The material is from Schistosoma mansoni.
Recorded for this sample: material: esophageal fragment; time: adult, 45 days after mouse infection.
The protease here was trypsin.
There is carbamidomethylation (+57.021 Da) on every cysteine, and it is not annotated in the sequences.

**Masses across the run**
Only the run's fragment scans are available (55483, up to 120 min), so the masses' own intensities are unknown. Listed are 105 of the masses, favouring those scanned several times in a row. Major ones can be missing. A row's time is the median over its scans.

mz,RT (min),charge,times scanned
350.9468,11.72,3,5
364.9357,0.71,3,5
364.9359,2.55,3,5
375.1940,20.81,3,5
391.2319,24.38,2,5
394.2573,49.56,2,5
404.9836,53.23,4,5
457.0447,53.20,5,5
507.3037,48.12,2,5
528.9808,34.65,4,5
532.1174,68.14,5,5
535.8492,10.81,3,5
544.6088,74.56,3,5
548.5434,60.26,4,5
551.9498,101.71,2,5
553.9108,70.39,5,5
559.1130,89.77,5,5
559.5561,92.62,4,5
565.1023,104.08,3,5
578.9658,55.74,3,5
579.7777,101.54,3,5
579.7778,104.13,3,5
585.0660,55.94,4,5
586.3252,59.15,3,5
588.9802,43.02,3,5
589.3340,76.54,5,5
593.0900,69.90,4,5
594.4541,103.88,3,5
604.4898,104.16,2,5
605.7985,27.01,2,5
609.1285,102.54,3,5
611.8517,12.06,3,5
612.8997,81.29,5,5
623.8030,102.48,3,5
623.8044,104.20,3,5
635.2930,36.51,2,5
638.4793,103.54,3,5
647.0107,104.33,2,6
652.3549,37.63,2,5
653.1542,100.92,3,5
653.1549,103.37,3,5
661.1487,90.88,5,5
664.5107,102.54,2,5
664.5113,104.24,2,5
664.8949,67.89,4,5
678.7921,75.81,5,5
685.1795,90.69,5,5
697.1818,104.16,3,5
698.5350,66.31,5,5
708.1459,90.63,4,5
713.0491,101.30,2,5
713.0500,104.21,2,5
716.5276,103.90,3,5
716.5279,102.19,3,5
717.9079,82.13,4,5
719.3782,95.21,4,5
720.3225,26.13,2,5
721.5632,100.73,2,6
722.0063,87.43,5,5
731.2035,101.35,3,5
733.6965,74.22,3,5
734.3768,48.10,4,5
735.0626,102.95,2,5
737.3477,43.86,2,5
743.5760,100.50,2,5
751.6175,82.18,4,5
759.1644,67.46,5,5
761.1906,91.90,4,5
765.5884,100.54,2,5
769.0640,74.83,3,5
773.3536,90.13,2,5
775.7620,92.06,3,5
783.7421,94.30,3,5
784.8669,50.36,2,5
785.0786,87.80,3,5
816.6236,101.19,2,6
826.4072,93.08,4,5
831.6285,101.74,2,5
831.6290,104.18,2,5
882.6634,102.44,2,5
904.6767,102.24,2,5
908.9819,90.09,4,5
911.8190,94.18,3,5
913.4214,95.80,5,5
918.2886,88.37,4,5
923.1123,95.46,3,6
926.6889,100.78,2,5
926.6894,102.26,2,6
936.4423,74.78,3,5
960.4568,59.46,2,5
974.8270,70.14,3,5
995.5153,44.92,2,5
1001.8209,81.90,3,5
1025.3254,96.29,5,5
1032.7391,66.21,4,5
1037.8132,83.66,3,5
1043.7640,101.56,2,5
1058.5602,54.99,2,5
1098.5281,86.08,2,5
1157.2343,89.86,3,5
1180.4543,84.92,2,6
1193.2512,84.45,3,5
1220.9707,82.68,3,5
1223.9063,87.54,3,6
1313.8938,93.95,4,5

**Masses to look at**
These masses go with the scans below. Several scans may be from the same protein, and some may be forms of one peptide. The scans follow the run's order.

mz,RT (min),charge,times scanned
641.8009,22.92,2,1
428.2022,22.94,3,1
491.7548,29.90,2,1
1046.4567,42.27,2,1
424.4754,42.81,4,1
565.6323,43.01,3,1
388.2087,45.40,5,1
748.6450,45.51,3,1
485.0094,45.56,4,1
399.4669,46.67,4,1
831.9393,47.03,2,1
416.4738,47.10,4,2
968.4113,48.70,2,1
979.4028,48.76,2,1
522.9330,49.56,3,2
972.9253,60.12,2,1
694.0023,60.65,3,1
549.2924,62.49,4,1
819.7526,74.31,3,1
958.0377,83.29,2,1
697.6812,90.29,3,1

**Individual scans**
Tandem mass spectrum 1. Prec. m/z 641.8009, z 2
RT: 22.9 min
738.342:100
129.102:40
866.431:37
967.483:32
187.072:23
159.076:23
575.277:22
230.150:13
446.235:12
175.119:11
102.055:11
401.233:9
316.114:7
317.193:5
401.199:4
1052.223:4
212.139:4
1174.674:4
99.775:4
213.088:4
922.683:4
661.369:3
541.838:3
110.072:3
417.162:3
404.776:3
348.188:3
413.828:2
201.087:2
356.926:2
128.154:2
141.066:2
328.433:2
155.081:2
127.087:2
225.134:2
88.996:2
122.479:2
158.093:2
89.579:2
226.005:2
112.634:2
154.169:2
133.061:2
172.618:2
ID: DAETKYEEAAR [99%]
Source protein: Tropomyosin II isoform 3 (G4VN78)
Assigned peaks: 102.055 immonium E, 158.093 y1-NH3, 159.076 a2, 175.119 y1, 187.072 b2, 201.087 int(AE), 212.139 int(TK-H2O), 230.150 int(TK), 316.114 b3, 317.193 y3, 417.162 b4, 446.235 y4, 575.277 y5, 738.342 y6, 866.431 y7, 967.483 y8

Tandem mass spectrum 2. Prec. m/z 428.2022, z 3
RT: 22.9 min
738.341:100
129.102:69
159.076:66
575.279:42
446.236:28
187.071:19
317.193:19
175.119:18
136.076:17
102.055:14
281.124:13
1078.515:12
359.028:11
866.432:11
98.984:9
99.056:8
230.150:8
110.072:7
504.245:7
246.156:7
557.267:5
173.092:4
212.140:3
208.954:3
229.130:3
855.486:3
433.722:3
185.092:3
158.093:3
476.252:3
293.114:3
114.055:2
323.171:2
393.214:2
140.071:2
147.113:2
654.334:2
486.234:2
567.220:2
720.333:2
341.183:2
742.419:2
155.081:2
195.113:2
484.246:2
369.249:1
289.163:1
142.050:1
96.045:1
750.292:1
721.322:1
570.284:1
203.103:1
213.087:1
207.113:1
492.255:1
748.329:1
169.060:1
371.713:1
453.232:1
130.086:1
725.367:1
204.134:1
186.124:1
The same neutral mass as scan 1, in a different charge state and at about the same time. Recurring here: scan 1's b2, y1, y3, y4, y5, y6 and y7.
ID: DAETKYEEAAR [99%]
Source protein: Tropomyosin II isoform 3 (G4VN78)
Assigned peaks: 102.055 immonium E, 136.076 immonium Y, 158.093 y1-NH3, 159.076 a2, 169.060 b2-H2O, 175.119 y1, 187.071 b2, 212.140 int(TK-H2O), 229.130 y2-NH3, 230.150 int(TK), 246.156 y2, 293.114 int(YE), 317.193 y3, 393.214 int(TKY), 433.722 y7^2+, 446.236 y4, 484.246 y8^2+, 557.267 y5-H2O, 575.279 y5, 720.333 y6-H2O, 721.322 y6-NH3, 738.341 y6, 866.432 y7, 1078.515 y9-H2O

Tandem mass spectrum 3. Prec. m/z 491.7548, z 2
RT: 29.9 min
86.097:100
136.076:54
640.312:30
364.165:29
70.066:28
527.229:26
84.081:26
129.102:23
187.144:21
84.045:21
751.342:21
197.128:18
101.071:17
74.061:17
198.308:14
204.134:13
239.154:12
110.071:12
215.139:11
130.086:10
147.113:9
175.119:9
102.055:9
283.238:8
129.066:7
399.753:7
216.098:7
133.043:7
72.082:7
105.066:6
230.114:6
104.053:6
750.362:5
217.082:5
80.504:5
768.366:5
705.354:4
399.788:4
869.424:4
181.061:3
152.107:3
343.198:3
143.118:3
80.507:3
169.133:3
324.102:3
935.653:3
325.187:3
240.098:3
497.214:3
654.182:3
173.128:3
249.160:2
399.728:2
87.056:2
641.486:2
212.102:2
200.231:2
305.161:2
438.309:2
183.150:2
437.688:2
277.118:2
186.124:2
ID: LTQLYCGK [99%]
Source protein: Protein phosphatase 1 regulatory subunit 7 (G4VPR7)
Assigned peaks: 74.061 immonium T, 84.045 immonium Q-NH3, 84.081 immonium K-NH3, 86.097 immonium L/I, 101.071 immonium Q, 129.102 y1-H2O, 130.086 y1-NH3, 133.043 immonium C(cam), 136.076 immonium Y, 147.113 y1, 186.124 y2-H2O, 187.144 a2, 197.128 b2-H2O, 204.134 y2, 212.102 int(TQ-H2O), 215.139 b2, 230.114 int(TQ), 324.102 int(YC), 325.187 b3-H2O, 343.198 b3, 364.165 y3, 527.229 y4, 640.312 y5, 751.342 y6-NH3, 768.366 y6, 869.424 y7

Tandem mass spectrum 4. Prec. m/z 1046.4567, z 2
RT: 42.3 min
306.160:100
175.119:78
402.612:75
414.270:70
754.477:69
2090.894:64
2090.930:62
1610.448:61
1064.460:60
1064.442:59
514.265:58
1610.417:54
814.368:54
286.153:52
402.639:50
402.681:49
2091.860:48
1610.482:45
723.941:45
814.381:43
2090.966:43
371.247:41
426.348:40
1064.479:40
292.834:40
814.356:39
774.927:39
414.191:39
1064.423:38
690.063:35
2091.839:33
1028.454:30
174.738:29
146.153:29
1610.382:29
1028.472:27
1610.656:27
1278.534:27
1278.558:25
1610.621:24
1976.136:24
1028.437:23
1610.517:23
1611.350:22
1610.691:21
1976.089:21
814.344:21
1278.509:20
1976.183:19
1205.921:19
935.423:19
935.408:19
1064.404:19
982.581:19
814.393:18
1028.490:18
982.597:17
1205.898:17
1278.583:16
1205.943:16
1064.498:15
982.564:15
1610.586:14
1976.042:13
ID: REVEANDVDEIEEEEMR [90%]
Source protein: Cofilin, actophorin, putative (G4LX89)
Assigned peaks: 175.119 y1, 286.153 b2, 306.160 y2, 514.265 b4, 814.368 b7, 935.408 y7, 1028.472 b9, 1064.460 y8, 1278.558 y10

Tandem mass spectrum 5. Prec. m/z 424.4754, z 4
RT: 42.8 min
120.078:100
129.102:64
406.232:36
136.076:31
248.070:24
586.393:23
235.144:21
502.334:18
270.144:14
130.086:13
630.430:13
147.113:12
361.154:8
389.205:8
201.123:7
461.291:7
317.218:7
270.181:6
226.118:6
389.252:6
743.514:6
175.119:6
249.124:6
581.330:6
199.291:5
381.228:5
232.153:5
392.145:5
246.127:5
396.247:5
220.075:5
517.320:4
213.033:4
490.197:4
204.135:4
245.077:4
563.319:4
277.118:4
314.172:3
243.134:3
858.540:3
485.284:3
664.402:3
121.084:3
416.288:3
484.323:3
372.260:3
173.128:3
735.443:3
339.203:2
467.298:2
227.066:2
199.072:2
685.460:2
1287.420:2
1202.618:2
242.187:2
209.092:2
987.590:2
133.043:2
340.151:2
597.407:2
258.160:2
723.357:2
ID: SCIEAFEDLKLNKK [99%]
Source protein: Cofilin, actophorin, putative (G4LX89)
Assigned peaks: 129.102 y1-H2O, 130.086 y1-NH3, 133.043 immonium C(cam), 147.113 y1, 220.075 a2, 248.070 b2, 314.172 int(IEA), 361.154 b3, 372.260 y6^2+, 389.252 y3, 392.145 int(FED), 484.323 y4-H2O, 490.197 b4, 502.334 y4, 630.430 y5, 743.514 y6, 858.540 y7, 987.590 y8

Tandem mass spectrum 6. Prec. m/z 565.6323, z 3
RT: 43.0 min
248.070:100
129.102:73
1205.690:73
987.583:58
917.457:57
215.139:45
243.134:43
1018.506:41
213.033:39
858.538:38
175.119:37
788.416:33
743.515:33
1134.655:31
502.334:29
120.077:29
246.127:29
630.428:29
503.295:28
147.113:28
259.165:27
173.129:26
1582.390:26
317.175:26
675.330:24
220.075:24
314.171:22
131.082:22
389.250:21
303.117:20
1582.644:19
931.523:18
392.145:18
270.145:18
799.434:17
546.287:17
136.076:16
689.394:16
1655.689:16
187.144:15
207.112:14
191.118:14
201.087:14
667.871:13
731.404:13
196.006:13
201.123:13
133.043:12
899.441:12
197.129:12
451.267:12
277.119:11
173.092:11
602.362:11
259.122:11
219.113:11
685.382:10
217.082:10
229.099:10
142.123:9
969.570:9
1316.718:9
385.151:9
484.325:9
The same neutral mass as scan 5, at another charge and at about the same time. Shared peaks include that scan's b2, y1, y3, y4, y5, y6, y7 and y8.
ID: SCIEAFEDLKLNKK [99%]
Source protein: Cofilin, actophorin, putative (G4LX89)
Assigned peaks: 129.102 y1-H2O, 133.043 immonium C(cam), 147.113 y1, 220.075 a2, 248.070 b2, 314.171 int(IEA), 389.250 y3, 392.145 int(FED), 484.325 y4-H2O, 502.334 y4, 630.428 y5, 667.871 y11^2+, 743.515 y6, 858.538 y7, 969.570 y8-H2O, 987.583 y8, 1134.655 y9, 1205.690 y10, 1316.718 y11-H2O
Probable second peptide in the scan: ITELEEELR (2+), giving 175.119 y1, 215.139 b2, 546.287 y4, 675.330 y5, 788.416 y6, 917.457 y7, 1018.506 y8

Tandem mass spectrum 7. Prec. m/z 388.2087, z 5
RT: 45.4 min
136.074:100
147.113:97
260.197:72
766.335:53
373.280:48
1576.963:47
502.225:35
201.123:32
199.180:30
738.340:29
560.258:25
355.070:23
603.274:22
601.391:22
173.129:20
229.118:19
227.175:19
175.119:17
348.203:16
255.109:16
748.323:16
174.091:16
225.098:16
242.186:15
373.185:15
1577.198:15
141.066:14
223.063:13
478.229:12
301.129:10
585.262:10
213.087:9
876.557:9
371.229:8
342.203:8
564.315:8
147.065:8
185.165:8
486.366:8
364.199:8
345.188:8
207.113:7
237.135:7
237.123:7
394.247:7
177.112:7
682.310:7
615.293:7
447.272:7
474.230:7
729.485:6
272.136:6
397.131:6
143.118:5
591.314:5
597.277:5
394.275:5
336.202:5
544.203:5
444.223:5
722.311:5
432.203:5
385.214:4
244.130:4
ID: ADRTETYHSFKDILLK [99%]
Source protein: Cofilin, actophorin, putative (G4LX89)
Assigned peaks: 136.074 immonium Y, 147.113 y1, 242.186 y2-H2O, 260.197 y2, 342.203 int(DIL), 373.185 int(DRT), 373.280 y3, 444.223 b4, 478.229 int(SFKD), 486.366 y4, 502.225 int(DRTE), 601.391 y5, 729.485 y6, 876.557 y7

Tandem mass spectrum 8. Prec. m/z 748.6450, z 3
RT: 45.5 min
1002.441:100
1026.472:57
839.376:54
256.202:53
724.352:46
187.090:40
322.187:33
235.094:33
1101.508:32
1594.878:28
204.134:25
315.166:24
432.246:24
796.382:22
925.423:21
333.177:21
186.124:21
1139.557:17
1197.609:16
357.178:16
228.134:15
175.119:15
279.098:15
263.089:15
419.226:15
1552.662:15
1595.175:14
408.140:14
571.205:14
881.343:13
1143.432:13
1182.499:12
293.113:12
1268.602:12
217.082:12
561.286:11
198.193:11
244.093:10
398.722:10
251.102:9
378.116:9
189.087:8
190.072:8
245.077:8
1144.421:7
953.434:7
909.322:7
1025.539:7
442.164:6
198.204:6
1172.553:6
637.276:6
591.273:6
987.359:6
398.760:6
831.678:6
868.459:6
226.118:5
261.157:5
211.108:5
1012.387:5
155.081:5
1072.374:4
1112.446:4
ID: MMDEGKGCYAVYDYEVEGK [99%]
Source protein: Cofilin, actophorin, putative (G4LX89)
Assigned peaks: 186.124 y2-H2O, 204.134 y2, 235.094 a2, 245.077 b2-H2O, 251.102 int(YD-CO), 263.089 b2, 279.098 int(YD), 293.113 int(YE), 315.166 y3-H2O, 333.177 y3, 378.116 b3, 408.140 int(DYE), 432.246 y4, 442.164 int(YDY), 561.286 y5, 571.205 int(YDYE), 724.352 y6, 839.376 y7, 909.322 b8, 1002.441 y8, 1012.387 b17-NH3^2+, 1101.508 y9, 1143.432 b10, 1172.553 y10, 1552.662 y13
Probable second peptide in the scan: INELTESYELER (2+), giving 175.119 y1, 228.134 b2, 357.178 b3, 796.382 y6, 925.423 y7, 1026.472 y8, 1139.557 y9, 1268.602 y10

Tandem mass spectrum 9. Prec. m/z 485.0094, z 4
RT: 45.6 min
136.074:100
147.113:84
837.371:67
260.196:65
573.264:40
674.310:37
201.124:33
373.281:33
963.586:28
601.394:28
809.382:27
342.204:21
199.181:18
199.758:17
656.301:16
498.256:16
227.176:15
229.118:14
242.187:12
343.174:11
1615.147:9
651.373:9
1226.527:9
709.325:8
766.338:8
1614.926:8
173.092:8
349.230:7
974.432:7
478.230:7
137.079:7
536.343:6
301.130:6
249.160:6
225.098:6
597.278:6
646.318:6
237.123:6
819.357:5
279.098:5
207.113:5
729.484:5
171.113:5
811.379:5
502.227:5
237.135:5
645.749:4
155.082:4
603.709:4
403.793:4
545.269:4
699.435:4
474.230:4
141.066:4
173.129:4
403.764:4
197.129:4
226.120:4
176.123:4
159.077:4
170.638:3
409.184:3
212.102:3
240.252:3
Same neutral mass as scan 7, at another charge and at about the same time. The peaks in common include that scan's y1, y2, y3, y5 and y6.
ID: ADRTETYHSFKDILLK [99%]
Source protein: Cofilin, actophorin, putative (G4LX89)
Assigned peaks: 136.074 immonium Y, 137.079 immonium Y isotope, 147.113 y1, 159.077 a2, 199.181 int(IL-CO), 201.124 int(DI-CO), 225.098 int(HS), 227.176 int(IL), 229.118 int(DI), 242.187 y2-H2O, 260.196 y2, 301.130 int(YH), 342.204 int(DIL), 343.174 b3, 373.281 y3, 478.230 int(SFKD), 502.227 int(DRTE), 545.269 a5, 573.264 b5, 601.394 y5, 646.318 a6, 656.301 b6-H2O, 674.310 b6, 729.484 y6, 809.382 a7, 819.357 b7-H2O, 837.371 b7, 963.586 y8, 974.432 b8

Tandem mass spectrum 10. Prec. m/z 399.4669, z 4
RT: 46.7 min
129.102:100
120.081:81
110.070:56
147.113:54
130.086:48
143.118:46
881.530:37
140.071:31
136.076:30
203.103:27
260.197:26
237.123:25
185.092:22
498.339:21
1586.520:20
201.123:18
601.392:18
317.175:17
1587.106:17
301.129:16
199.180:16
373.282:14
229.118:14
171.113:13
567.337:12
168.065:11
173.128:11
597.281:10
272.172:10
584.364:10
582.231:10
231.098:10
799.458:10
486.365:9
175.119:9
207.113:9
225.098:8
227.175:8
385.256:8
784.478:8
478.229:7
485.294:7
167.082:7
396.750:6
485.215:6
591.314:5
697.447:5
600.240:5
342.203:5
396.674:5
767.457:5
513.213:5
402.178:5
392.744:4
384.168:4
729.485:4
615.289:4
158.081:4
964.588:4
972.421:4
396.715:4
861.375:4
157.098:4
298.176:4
Relative to scan 7, the neutral mass is about 342.17 Da lighter. Recurring here: scan 7's y1, y2, y3, y4, y5 and y6.
ID: TETYHSFKDILLK [99%]
Source protein: Cofilin, actophorin, putative (G4LX89)
Assigned peaks: 110.070 immonium H, 120.081 immonium F, 129.102 y1-H2O, 130.086 y1-NH3, 136.076 immonium Y, 147.113 y1, 203.103 a2, 231.098 b2, 260.197 y2, 342.203 int(DIL), 373.282 y3, 384.168 int(TYH-H2O), 402.178 int(TYH), 478.229 int(SFKD), 486.365 y4, 584.364 y5-NH3, 601.392 y5, 729.485 y6

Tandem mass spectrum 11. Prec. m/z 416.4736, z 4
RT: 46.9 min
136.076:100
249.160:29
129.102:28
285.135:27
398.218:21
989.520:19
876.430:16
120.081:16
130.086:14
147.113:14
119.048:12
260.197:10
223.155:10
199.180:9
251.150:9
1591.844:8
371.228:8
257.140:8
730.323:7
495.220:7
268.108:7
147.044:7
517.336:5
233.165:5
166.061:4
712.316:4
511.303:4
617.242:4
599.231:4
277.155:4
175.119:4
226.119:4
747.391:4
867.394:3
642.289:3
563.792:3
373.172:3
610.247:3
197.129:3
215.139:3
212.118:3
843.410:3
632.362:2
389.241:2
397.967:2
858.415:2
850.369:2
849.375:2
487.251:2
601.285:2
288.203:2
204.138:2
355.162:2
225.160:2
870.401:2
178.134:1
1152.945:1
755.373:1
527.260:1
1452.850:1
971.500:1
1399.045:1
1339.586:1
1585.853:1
ID: YIIFHIEDDKEIK [99%]
Source protein: Cofilin, actophorin, putative (G4LX89)
Assigned peaks: 120.081 immonium F, 129.102 y1-H2O, 130.086 y1-NH3, 136.076 immonium Y, 147.113 y1, 223.155 int(HI-CO), 249.160 a2, 251.150 int(HI), 257.140 int(FH-CO), 260.197 y2, 277.155 b2, 285.135 int(FH), 355.162 int(DKE-H2O), 371.228 y3-H2O, 373.172 int(DKE), 389.241 y3, 398.218 int(IFH), 495.220 int(HIED), 511.303 int(IIFH), 517.336 y4, 527.260 int(FHIE), 563.792 y9^2+, 632.362 y5, 747.391 y6, 858.415 y7-H2O, 876.430 y7, 971.500 y8-H2O, 989.520 y8

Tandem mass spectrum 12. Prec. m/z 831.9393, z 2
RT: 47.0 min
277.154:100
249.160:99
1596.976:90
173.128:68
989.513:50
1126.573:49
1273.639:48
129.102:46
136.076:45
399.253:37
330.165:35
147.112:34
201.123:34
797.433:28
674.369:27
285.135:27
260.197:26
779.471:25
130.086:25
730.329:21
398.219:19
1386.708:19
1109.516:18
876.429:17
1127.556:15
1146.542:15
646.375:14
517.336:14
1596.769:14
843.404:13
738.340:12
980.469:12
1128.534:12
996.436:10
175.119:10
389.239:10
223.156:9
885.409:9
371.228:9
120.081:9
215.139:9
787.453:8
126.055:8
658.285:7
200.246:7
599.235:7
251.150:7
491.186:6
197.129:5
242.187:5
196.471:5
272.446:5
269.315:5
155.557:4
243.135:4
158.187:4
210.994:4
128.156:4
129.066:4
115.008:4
Same neutral mass as scan 11, at another charge and at about the same time. Shared peaks include that scan's b2, y1, y2, y3, y4, y7 and y8.
ID: YIIFHIEDDKEIK [99%]
Source protein: Cofilin, actophorin, putative (G4LX89)
Assigned peaks: 120.081 immonium F, 129.102 y1-H2O, 130.086 y1-NH3, 136.076 immonium Y, 147.112 y1, 215.139 int(IE-CO), 223.156 int(HI-CO), 242.187 y2-H2O, 243.135 int(IE), 249.160 a2, 251.150 int(HI), 260.197 y2, 277.154 b2, 285.135 int(FH), 371.228 y3-H2O, 389.239 y3, 398.219 int(IFH), 517.336 y4, 646.375 a5, 674.369 b5, 787.453 b6, 876.429 y7, 989.513 y8, 1126.573 y9, 1128.534 b9-H2O, 1146.542 b9, 1273.639 y10

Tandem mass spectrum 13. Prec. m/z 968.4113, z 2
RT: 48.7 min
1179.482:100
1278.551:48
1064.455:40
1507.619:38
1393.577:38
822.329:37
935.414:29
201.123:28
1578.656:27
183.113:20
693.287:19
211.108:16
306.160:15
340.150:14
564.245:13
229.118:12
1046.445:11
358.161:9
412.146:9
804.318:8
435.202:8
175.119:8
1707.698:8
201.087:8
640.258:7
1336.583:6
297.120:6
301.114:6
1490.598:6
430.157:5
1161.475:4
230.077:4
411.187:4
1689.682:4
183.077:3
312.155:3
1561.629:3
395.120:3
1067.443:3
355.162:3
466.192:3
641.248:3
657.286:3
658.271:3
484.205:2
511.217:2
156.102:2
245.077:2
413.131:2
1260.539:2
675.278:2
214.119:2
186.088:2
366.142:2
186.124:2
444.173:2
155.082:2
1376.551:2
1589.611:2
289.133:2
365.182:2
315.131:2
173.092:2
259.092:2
Compared with scan 4, this peptide measures about 156.09 Da lighter. Recurring here: scan 4's y1, y2, y7, y8 and y10. Shifted by that mass: scan 4's b7 to 658.271 (b6 here).
ID: EVEANDVDEIEEEEMR [99%]
Source protein: Cofilin, actophorin, putative (G4LX89)
Assigned peaks: 173.092 int(EA-CO), 175.119 y1, 183.077 int(EA-H2O), 186.088 int(AN), 201.087 int(EA), 201.123 a2, 211.108 b2-H2O, 229.118 b2, 230.077 int(ND), 245.077 int(DE), 259.092 int(EE), 289.133 y2-NH3, 297.120 int(EAN-H2O), 301.114 int(AND), 306.160 y2, 315.131 int(EAN), 340.150 b3-H2O, 358.161 b3, 411.187 b4-H2O, 430.157 int(EAND), 435.202 y3, 444.173 int(NDVD), 564.245 y4, 640.258 b6-H2O, 658.271 b6, 675.278 y5-H2O, 693.287 y5, 804.318 y6-H2O, 822.329 y6, 935.414 y7, 1046.445 y8-H2O, 1064.455 y8, 1161.475 y9-H2O, 1179.482 y9, 1260.539 y10-H2O, 1278.551 y10, 1376.551 y11-NH3, 1393.577 y11, 1490.598 y12-NH3, 1507.619 y12, 1561.629 y13-NH3, 1578.656 y13, 1689.682 y14-H2O, 1707.698 y14

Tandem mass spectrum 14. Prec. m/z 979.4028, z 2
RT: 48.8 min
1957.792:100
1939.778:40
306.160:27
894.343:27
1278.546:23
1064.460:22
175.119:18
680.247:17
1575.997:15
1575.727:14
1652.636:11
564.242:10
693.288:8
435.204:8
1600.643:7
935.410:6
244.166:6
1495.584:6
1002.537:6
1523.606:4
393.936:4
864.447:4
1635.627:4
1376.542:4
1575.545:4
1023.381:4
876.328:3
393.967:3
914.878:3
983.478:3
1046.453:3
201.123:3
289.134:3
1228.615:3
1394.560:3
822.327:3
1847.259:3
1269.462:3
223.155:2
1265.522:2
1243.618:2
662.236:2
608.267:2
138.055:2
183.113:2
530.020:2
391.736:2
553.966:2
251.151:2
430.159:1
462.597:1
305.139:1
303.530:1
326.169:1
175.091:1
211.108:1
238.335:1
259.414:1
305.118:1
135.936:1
Against scan 13, the neutral mass is about 21.98 Da heavier. Recurring here: that scan's y2, y3, y4, y5, y6, y7, y8 and y10. Moved by the same mass: scan 13's b6 to 680.247, y13 to 1600.643.
ID: EVEANDVDEIEEEEMR + a sodium ion in place of a proton (+21.982 Da) (site open) [90%]
Source protein: Cofilin, actophorin, putative (G4LX89)
Assigned peaks: 175.119 y1, 201.123 a2, 211.108 b2-H2O, 289.134 y2-NH3, 306.160 y2, 435.204 y3, 564.242 y4, 662.236 b6-H2O, 680.247 b6, 693.288 y5, 822.327 y6, 876.328 b8-H2O, 894.343 b8, 914.878 y15^2+, 935.410 y7, 1023.381 b9, 1046.453 y8-H2O, 1064.460 y8, 1265.522 b11, 1278.546 y10, 1376.542 b12-H2O, 1394.560 b12, 1523.606 b13, 1600.643 y13, 1635.627 b14-NH3, 1652.636 b14, 1957.792 p

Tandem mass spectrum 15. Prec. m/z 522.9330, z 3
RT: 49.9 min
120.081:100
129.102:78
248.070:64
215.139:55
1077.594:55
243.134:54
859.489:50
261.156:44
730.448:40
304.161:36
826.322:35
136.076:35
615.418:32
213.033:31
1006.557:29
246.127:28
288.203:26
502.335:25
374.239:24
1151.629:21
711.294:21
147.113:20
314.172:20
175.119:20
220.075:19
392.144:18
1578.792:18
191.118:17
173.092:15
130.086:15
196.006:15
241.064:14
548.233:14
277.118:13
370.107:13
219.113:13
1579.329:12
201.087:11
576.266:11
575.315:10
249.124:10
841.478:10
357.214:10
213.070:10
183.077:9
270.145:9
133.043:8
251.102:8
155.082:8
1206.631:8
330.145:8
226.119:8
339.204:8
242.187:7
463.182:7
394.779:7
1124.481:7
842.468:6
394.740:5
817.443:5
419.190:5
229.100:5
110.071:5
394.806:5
Compared with scan 5, the neutral mass is about 128.10 Da lighter. Recurring here: that scan's b2 and y1. Shifted by that mass: that scan's y3 to 261.156 (y2 here), y4 to 374.239 (y3 here), y5 to 502.335 (y4 here), y6 to 615.418 (y5 here), y7 to 730.448 (y6 here).
ID: SCIEAFEDLKLNK [99%]
Source protein: Cofilin, actophorin, putative (G4LX89)
Assigned peaks: 120.081 immonium F, 129.102 y1-H2O, 130.086 y1-NH3, 133.043 immonium C(cam), 147.113 y1, 173.092 int(EA-CO), 183.077 int(EA-H2O), 191.118 int(AF-CO), 201.087 int(EA), 215.139 int(IE-CO), 219.113 int(AF), 220.075 a2, 242.187 int(LK), 243.134 int(IE), 248.070 b2, 249.124 int(FE-CO), 261.156 y2, 277.118 int(FE), 314.172 int(IEA), 357.214 y3-NH3, 374.239 y3, 392.144 int(FED), 463.182 int(AFED), 502.335 y4, 615.418 y5, 730.448 y6, 841.478 y7-H2O, 842.468 y7-NH3, 859.489 y7, 1006.557 y8, 1077.594 y9, 1206.631 y10
Probable second peptide in the scan: MTLVAAGVDYEDER (3+), giving 175.119 y1, 304.161 y2, 419.190 y3, 548.233 y4, 711.294 y5, 826.322 y6, 1124.481 y10

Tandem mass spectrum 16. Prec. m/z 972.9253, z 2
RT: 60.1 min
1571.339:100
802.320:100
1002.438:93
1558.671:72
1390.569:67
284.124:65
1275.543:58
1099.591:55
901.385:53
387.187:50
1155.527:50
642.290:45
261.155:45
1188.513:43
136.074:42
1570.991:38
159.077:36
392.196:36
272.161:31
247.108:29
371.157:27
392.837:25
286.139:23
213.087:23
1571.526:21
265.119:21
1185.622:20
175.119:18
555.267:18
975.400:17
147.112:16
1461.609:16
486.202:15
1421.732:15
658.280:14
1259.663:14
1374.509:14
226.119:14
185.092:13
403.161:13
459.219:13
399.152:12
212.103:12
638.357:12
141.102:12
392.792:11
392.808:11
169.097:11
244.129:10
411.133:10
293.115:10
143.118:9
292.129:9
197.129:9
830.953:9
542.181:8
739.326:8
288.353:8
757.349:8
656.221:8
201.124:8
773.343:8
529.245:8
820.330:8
ID: TGLDPADSWTVCSYMNK [99%]
Source protein: Signal peptidase complex subunit 2 (A0A3Q0KDE8)
Assigned peaks: 136.074 immonium Y, 141.102 int(PA-CO), 147.112 y1, 159.077 b2, 169.097 int(PA), 185.092 int(DP-CO), 201.124 int(TV), 213.087 int(DP), 244.129 y2-NH3, 261.155 y2, 272.161 b3, 284.124 int(DPA), 286.139 int(GLD), 371.157 int(PADS), 387.187 b4, 392.196 y3, 399.152 int(DPAD), 411.133 int(CSY), 642.290 y5, 658.280 int(PADSWT), 739.326 b8-H2O, 802.320 y6, 901.385 y7, 1002.438 y8, 1188.513 y9, 1275.543 y10, 1461.609 y12, 1558.671 y13

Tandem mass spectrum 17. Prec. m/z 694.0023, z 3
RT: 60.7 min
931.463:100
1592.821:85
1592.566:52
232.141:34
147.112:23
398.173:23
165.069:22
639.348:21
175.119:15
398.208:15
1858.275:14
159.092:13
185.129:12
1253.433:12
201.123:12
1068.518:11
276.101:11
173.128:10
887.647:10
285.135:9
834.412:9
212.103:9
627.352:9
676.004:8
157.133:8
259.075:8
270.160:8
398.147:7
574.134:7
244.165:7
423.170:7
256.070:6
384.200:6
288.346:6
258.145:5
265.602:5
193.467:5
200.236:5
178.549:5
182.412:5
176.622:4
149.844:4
ID: M[Oxidation]QFLTEVFHPNIYPDGR [90%]
Source protein: Ubiquitin-conjugating enzyme E2 G2 (G4LWV8)
Assigned peaks: 175.119 y1, 212.103 b2-CH4SO, 232.141 y2, 259.075 b2-NH3, 276.101 b2, 384.200 int(VFH), 423.170 b3, 834.412 y7, 931.463 y8, 1068.518 y9

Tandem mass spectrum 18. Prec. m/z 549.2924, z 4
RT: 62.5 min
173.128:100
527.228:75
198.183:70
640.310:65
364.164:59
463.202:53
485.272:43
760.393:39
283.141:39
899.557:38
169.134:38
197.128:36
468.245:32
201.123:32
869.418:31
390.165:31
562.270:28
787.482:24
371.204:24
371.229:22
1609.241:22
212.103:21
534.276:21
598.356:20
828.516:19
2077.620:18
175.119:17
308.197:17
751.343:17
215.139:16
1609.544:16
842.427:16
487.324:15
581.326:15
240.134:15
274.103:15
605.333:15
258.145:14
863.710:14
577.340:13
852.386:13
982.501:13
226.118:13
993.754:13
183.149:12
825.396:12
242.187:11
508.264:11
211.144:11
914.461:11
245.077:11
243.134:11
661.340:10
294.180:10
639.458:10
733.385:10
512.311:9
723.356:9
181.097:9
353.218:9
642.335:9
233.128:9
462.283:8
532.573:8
Compared with scan 3, this peptide measures about 1211.65 Da heavier. The peaks in common include that scan's y3, y4, y5 and y7.
ID: KLENLDELEKLTQLYCGK [99%]
Source protein: Protein phosphatase 1 regulatory subunit 7 (G4VPR7)
Assigned peaks: 242.187 b2, 353.218 b3-H2O, 364.164 y3, 371.229 b3, 468.245 b4-NH3, 485.272 b4, 527.228 y4, 581.326 b5-NH3, 598.356 b5, 640.310 y5, 751.343 y6-NH3, 825.396 b7-NH3, 842.427 b7, 852.386 y7-NH3, 869.418 y7, 982.501 y8

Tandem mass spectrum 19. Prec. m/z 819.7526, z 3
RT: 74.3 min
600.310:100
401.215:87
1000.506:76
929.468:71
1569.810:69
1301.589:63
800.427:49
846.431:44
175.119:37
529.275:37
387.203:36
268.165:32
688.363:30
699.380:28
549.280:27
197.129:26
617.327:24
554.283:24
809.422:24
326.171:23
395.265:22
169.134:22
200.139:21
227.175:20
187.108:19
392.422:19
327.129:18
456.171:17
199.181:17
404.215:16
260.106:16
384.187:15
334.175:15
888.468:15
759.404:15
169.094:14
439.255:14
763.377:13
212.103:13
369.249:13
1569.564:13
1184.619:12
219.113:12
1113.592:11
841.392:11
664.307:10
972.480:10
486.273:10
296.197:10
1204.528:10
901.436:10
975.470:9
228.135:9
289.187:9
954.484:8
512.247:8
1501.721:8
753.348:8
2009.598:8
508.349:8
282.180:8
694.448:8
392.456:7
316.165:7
ID: ILLSVVSMLAEPNDESAANVDAAK [90%]
Source protein: Ubiquitin-conjugating enzyme E2 G2 (G4LWV8)
Assigned peaks: 199.181 a2, 200.139 y2-H2O, 227.175 b2, 289.187 y3, 327.129 int(PND), 404.215 y4, 456.171 int(EPND), 508.349 b5-H2O, 617.327 y6, 688.363 y7, 694.448 b7-H2O, 759.404 y8, 846.431 y9, 975.470 y10, 1301.589 y13

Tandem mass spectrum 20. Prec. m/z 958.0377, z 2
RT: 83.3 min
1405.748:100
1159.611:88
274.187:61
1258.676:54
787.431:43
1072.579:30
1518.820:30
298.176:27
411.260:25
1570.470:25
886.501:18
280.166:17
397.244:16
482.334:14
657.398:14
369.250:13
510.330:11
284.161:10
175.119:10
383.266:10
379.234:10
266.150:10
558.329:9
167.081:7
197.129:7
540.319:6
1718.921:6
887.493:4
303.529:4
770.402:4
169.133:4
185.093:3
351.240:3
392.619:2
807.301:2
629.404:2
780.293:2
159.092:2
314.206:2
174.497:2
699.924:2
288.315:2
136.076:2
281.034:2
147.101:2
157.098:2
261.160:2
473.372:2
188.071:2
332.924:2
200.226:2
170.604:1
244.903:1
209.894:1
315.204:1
ID: VPSLIFVSWVPSTLDVR [99%]
Source protein: Cofilin, actophorin, putative (G4LX89)
Assigned peaks: 157.098 int(PS-CO), 159.092 immonium W, 167.081 int(PS-H2O), 169.133 a2, 175.119 y1, 185.093 int(PS), 197.129 b2, 261.160 int(IF), 266.150 b3-H2O, 274.187 y2, 280.166 int(PSL-H2O), 284.161 b3, 298.176 int(PSL), 314.206 int(SLI), 369.250 a4, 379.234 b4-H2O, 397.244 b4, 411.260 int(PSLI), 482.334 a5, 510.330 b5, 558.329 int(PSLIF), 629.404 a6, 657.398 b6, 770.402 y7-NH3, 787.431 y7, 886.501 y8, 1072.579 y9, 1159.611 y10, 1258.676 y11, 1405.748 y12, 1518.820 y13

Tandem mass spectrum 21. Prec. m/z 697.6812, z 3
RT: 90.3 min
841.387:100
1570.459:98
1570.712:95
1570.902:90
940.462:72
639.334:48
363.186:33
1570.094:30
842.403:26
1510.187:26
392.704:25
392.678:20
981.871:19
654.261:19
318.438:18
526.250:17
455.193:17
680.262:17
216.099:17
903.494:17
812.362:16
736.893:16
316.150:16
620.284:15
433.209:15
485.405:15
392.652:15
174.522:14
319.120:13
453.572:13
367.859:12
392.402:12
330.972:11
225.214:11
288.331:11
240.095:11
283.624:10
ID: SQYDGFLLNLVSDLYSEK [90%]
Source protein: Signal peptidase complex subunit 2 (A0A3Q0KDE8)
Assigned peaks: 216.099 b2, 316.150 int(SDL), 363.186 y3, 433.209 int(DGFL), 526.250 y4, 639.334 y5, 680.262 b6-H2O, 841.387 y7, 940.462 y8

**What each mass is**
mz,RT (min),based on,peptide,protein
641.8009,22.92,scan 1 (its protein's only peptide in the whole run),DAETKYEEAAR,Tropomyosin II isoform 3 (G4VN78) (rests on one peptide)
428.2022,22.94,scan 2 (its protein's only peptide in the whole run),DAETKYEEAAR,Tropomyosin II isoform 3 (G4VN78) (rests on one peptide)
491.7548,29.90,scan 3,LTQLYCGK,Protein phosphatase 1 regulatory subunit 7 (G4VPR7)
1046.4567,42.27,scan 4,REVEANDVDEIEEEEMR,"Cofilin, actophorin, putative (G4LX89)"
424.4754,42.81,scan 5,SCIEAFEDLKLNKK,"Cofilin, actophorin, putative (G4LX89)"
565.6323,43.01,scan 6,SCIEAFEDLKLNKK,"Cofilin, actophorin, putative (G4LX89)"
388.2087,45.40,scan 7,ADRTETYHSFKDILLK,"Cofilin, actophorin, putative (G4LX89)"
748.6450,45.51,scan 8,MMDEGKGCYAVYDYEVEGK,"Cofilin, actophorin, putative (G4LX89)"
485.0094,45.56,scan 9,ADRTETYHSFKDILLK,"Cofilin, actophorin, putative (G4LX89)"
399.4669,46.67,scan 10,TETYHSFKDILLK,"Cofilin, actophorin, putative (G4LX89)"
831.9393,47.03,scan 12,YIIFHIEDDKEIK,"Cofilin, actophorin, putative (G4LX89)"
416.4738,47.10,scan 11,YIIFHIEDDKEIK,"Cofilin, actophorin, putative (G4LX89)"
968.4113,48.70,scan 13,EVEANDVDEIEEEEMR,"Cofilin, actophorin, putative (G4LX89)"
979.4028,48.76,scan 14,EVEANDVDEIEEEEMR with a sodium ion in place of a proton (+21.982 Da) (unlocalised),"Cofilin, actophorin, putative (G4LX89)"
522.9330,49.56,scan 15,SCIEAFEDLKLNK,"Cofilin, actophorin, putative (G4LX89)"
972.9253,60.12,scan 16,TGLDPADSWTVCSYMNK,Signal peptidase complex subunit 2 (A0A3Q0KDE8)
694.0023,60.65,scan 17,M[Oxidation]QFLTEVFHPNIYPDGR,Ubiquitin-conjugating enzyme E2 G2 (G4LWV8)
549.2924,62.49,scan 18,KLENLDELEKLTQLYCGK,Protein phosphatase 1 regulatory subunit 7 (G4VPR7)
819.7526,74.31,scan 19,ILLSVVSMLAEPNDESAANVDAAK,Ubiquitin-conjugating enzyme E2 G2 (G4LWV8)
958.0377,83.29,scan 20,VPSLIFVSWVPSTLDVR,"Cofilin, actophorin, putative (G4LX89)"
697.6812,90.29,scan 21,SQYDGFLLNLVSDLYSEK,Signal peptidase complex subunit 2 (A0A3Q0KDE8)

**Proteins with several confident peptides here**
- Scans 3 and 18: 2 peptides of Protein phosphatase 1 regulatory subunit 7 (G4VPR7). These scans cover residues 157-174 of its 327 residues.
- Scans 4, 5, 6, 7, 8, 9, 10, 11, 12, 13, 14, 15 and 20: 9 peptides of Cofilin, actophorin, putative (G4LX89). These scans cover residues 10-23, 26-38, 43-94 and 115-131 of its 135 residues.
- Scans 16 and 21: 2 peptides of Signal peptidase complex subunit 2 (A0A3Q0KDE8). These scans cover residues 112-128 and 169-186 of its 189 residues.
- Scans 17 and 19: 2 peptides of Ubiquitin-conjugating enzyme E2 G2 (G4LWV8). These scans cover residues 71-87 and 119-142 of its 168 residues.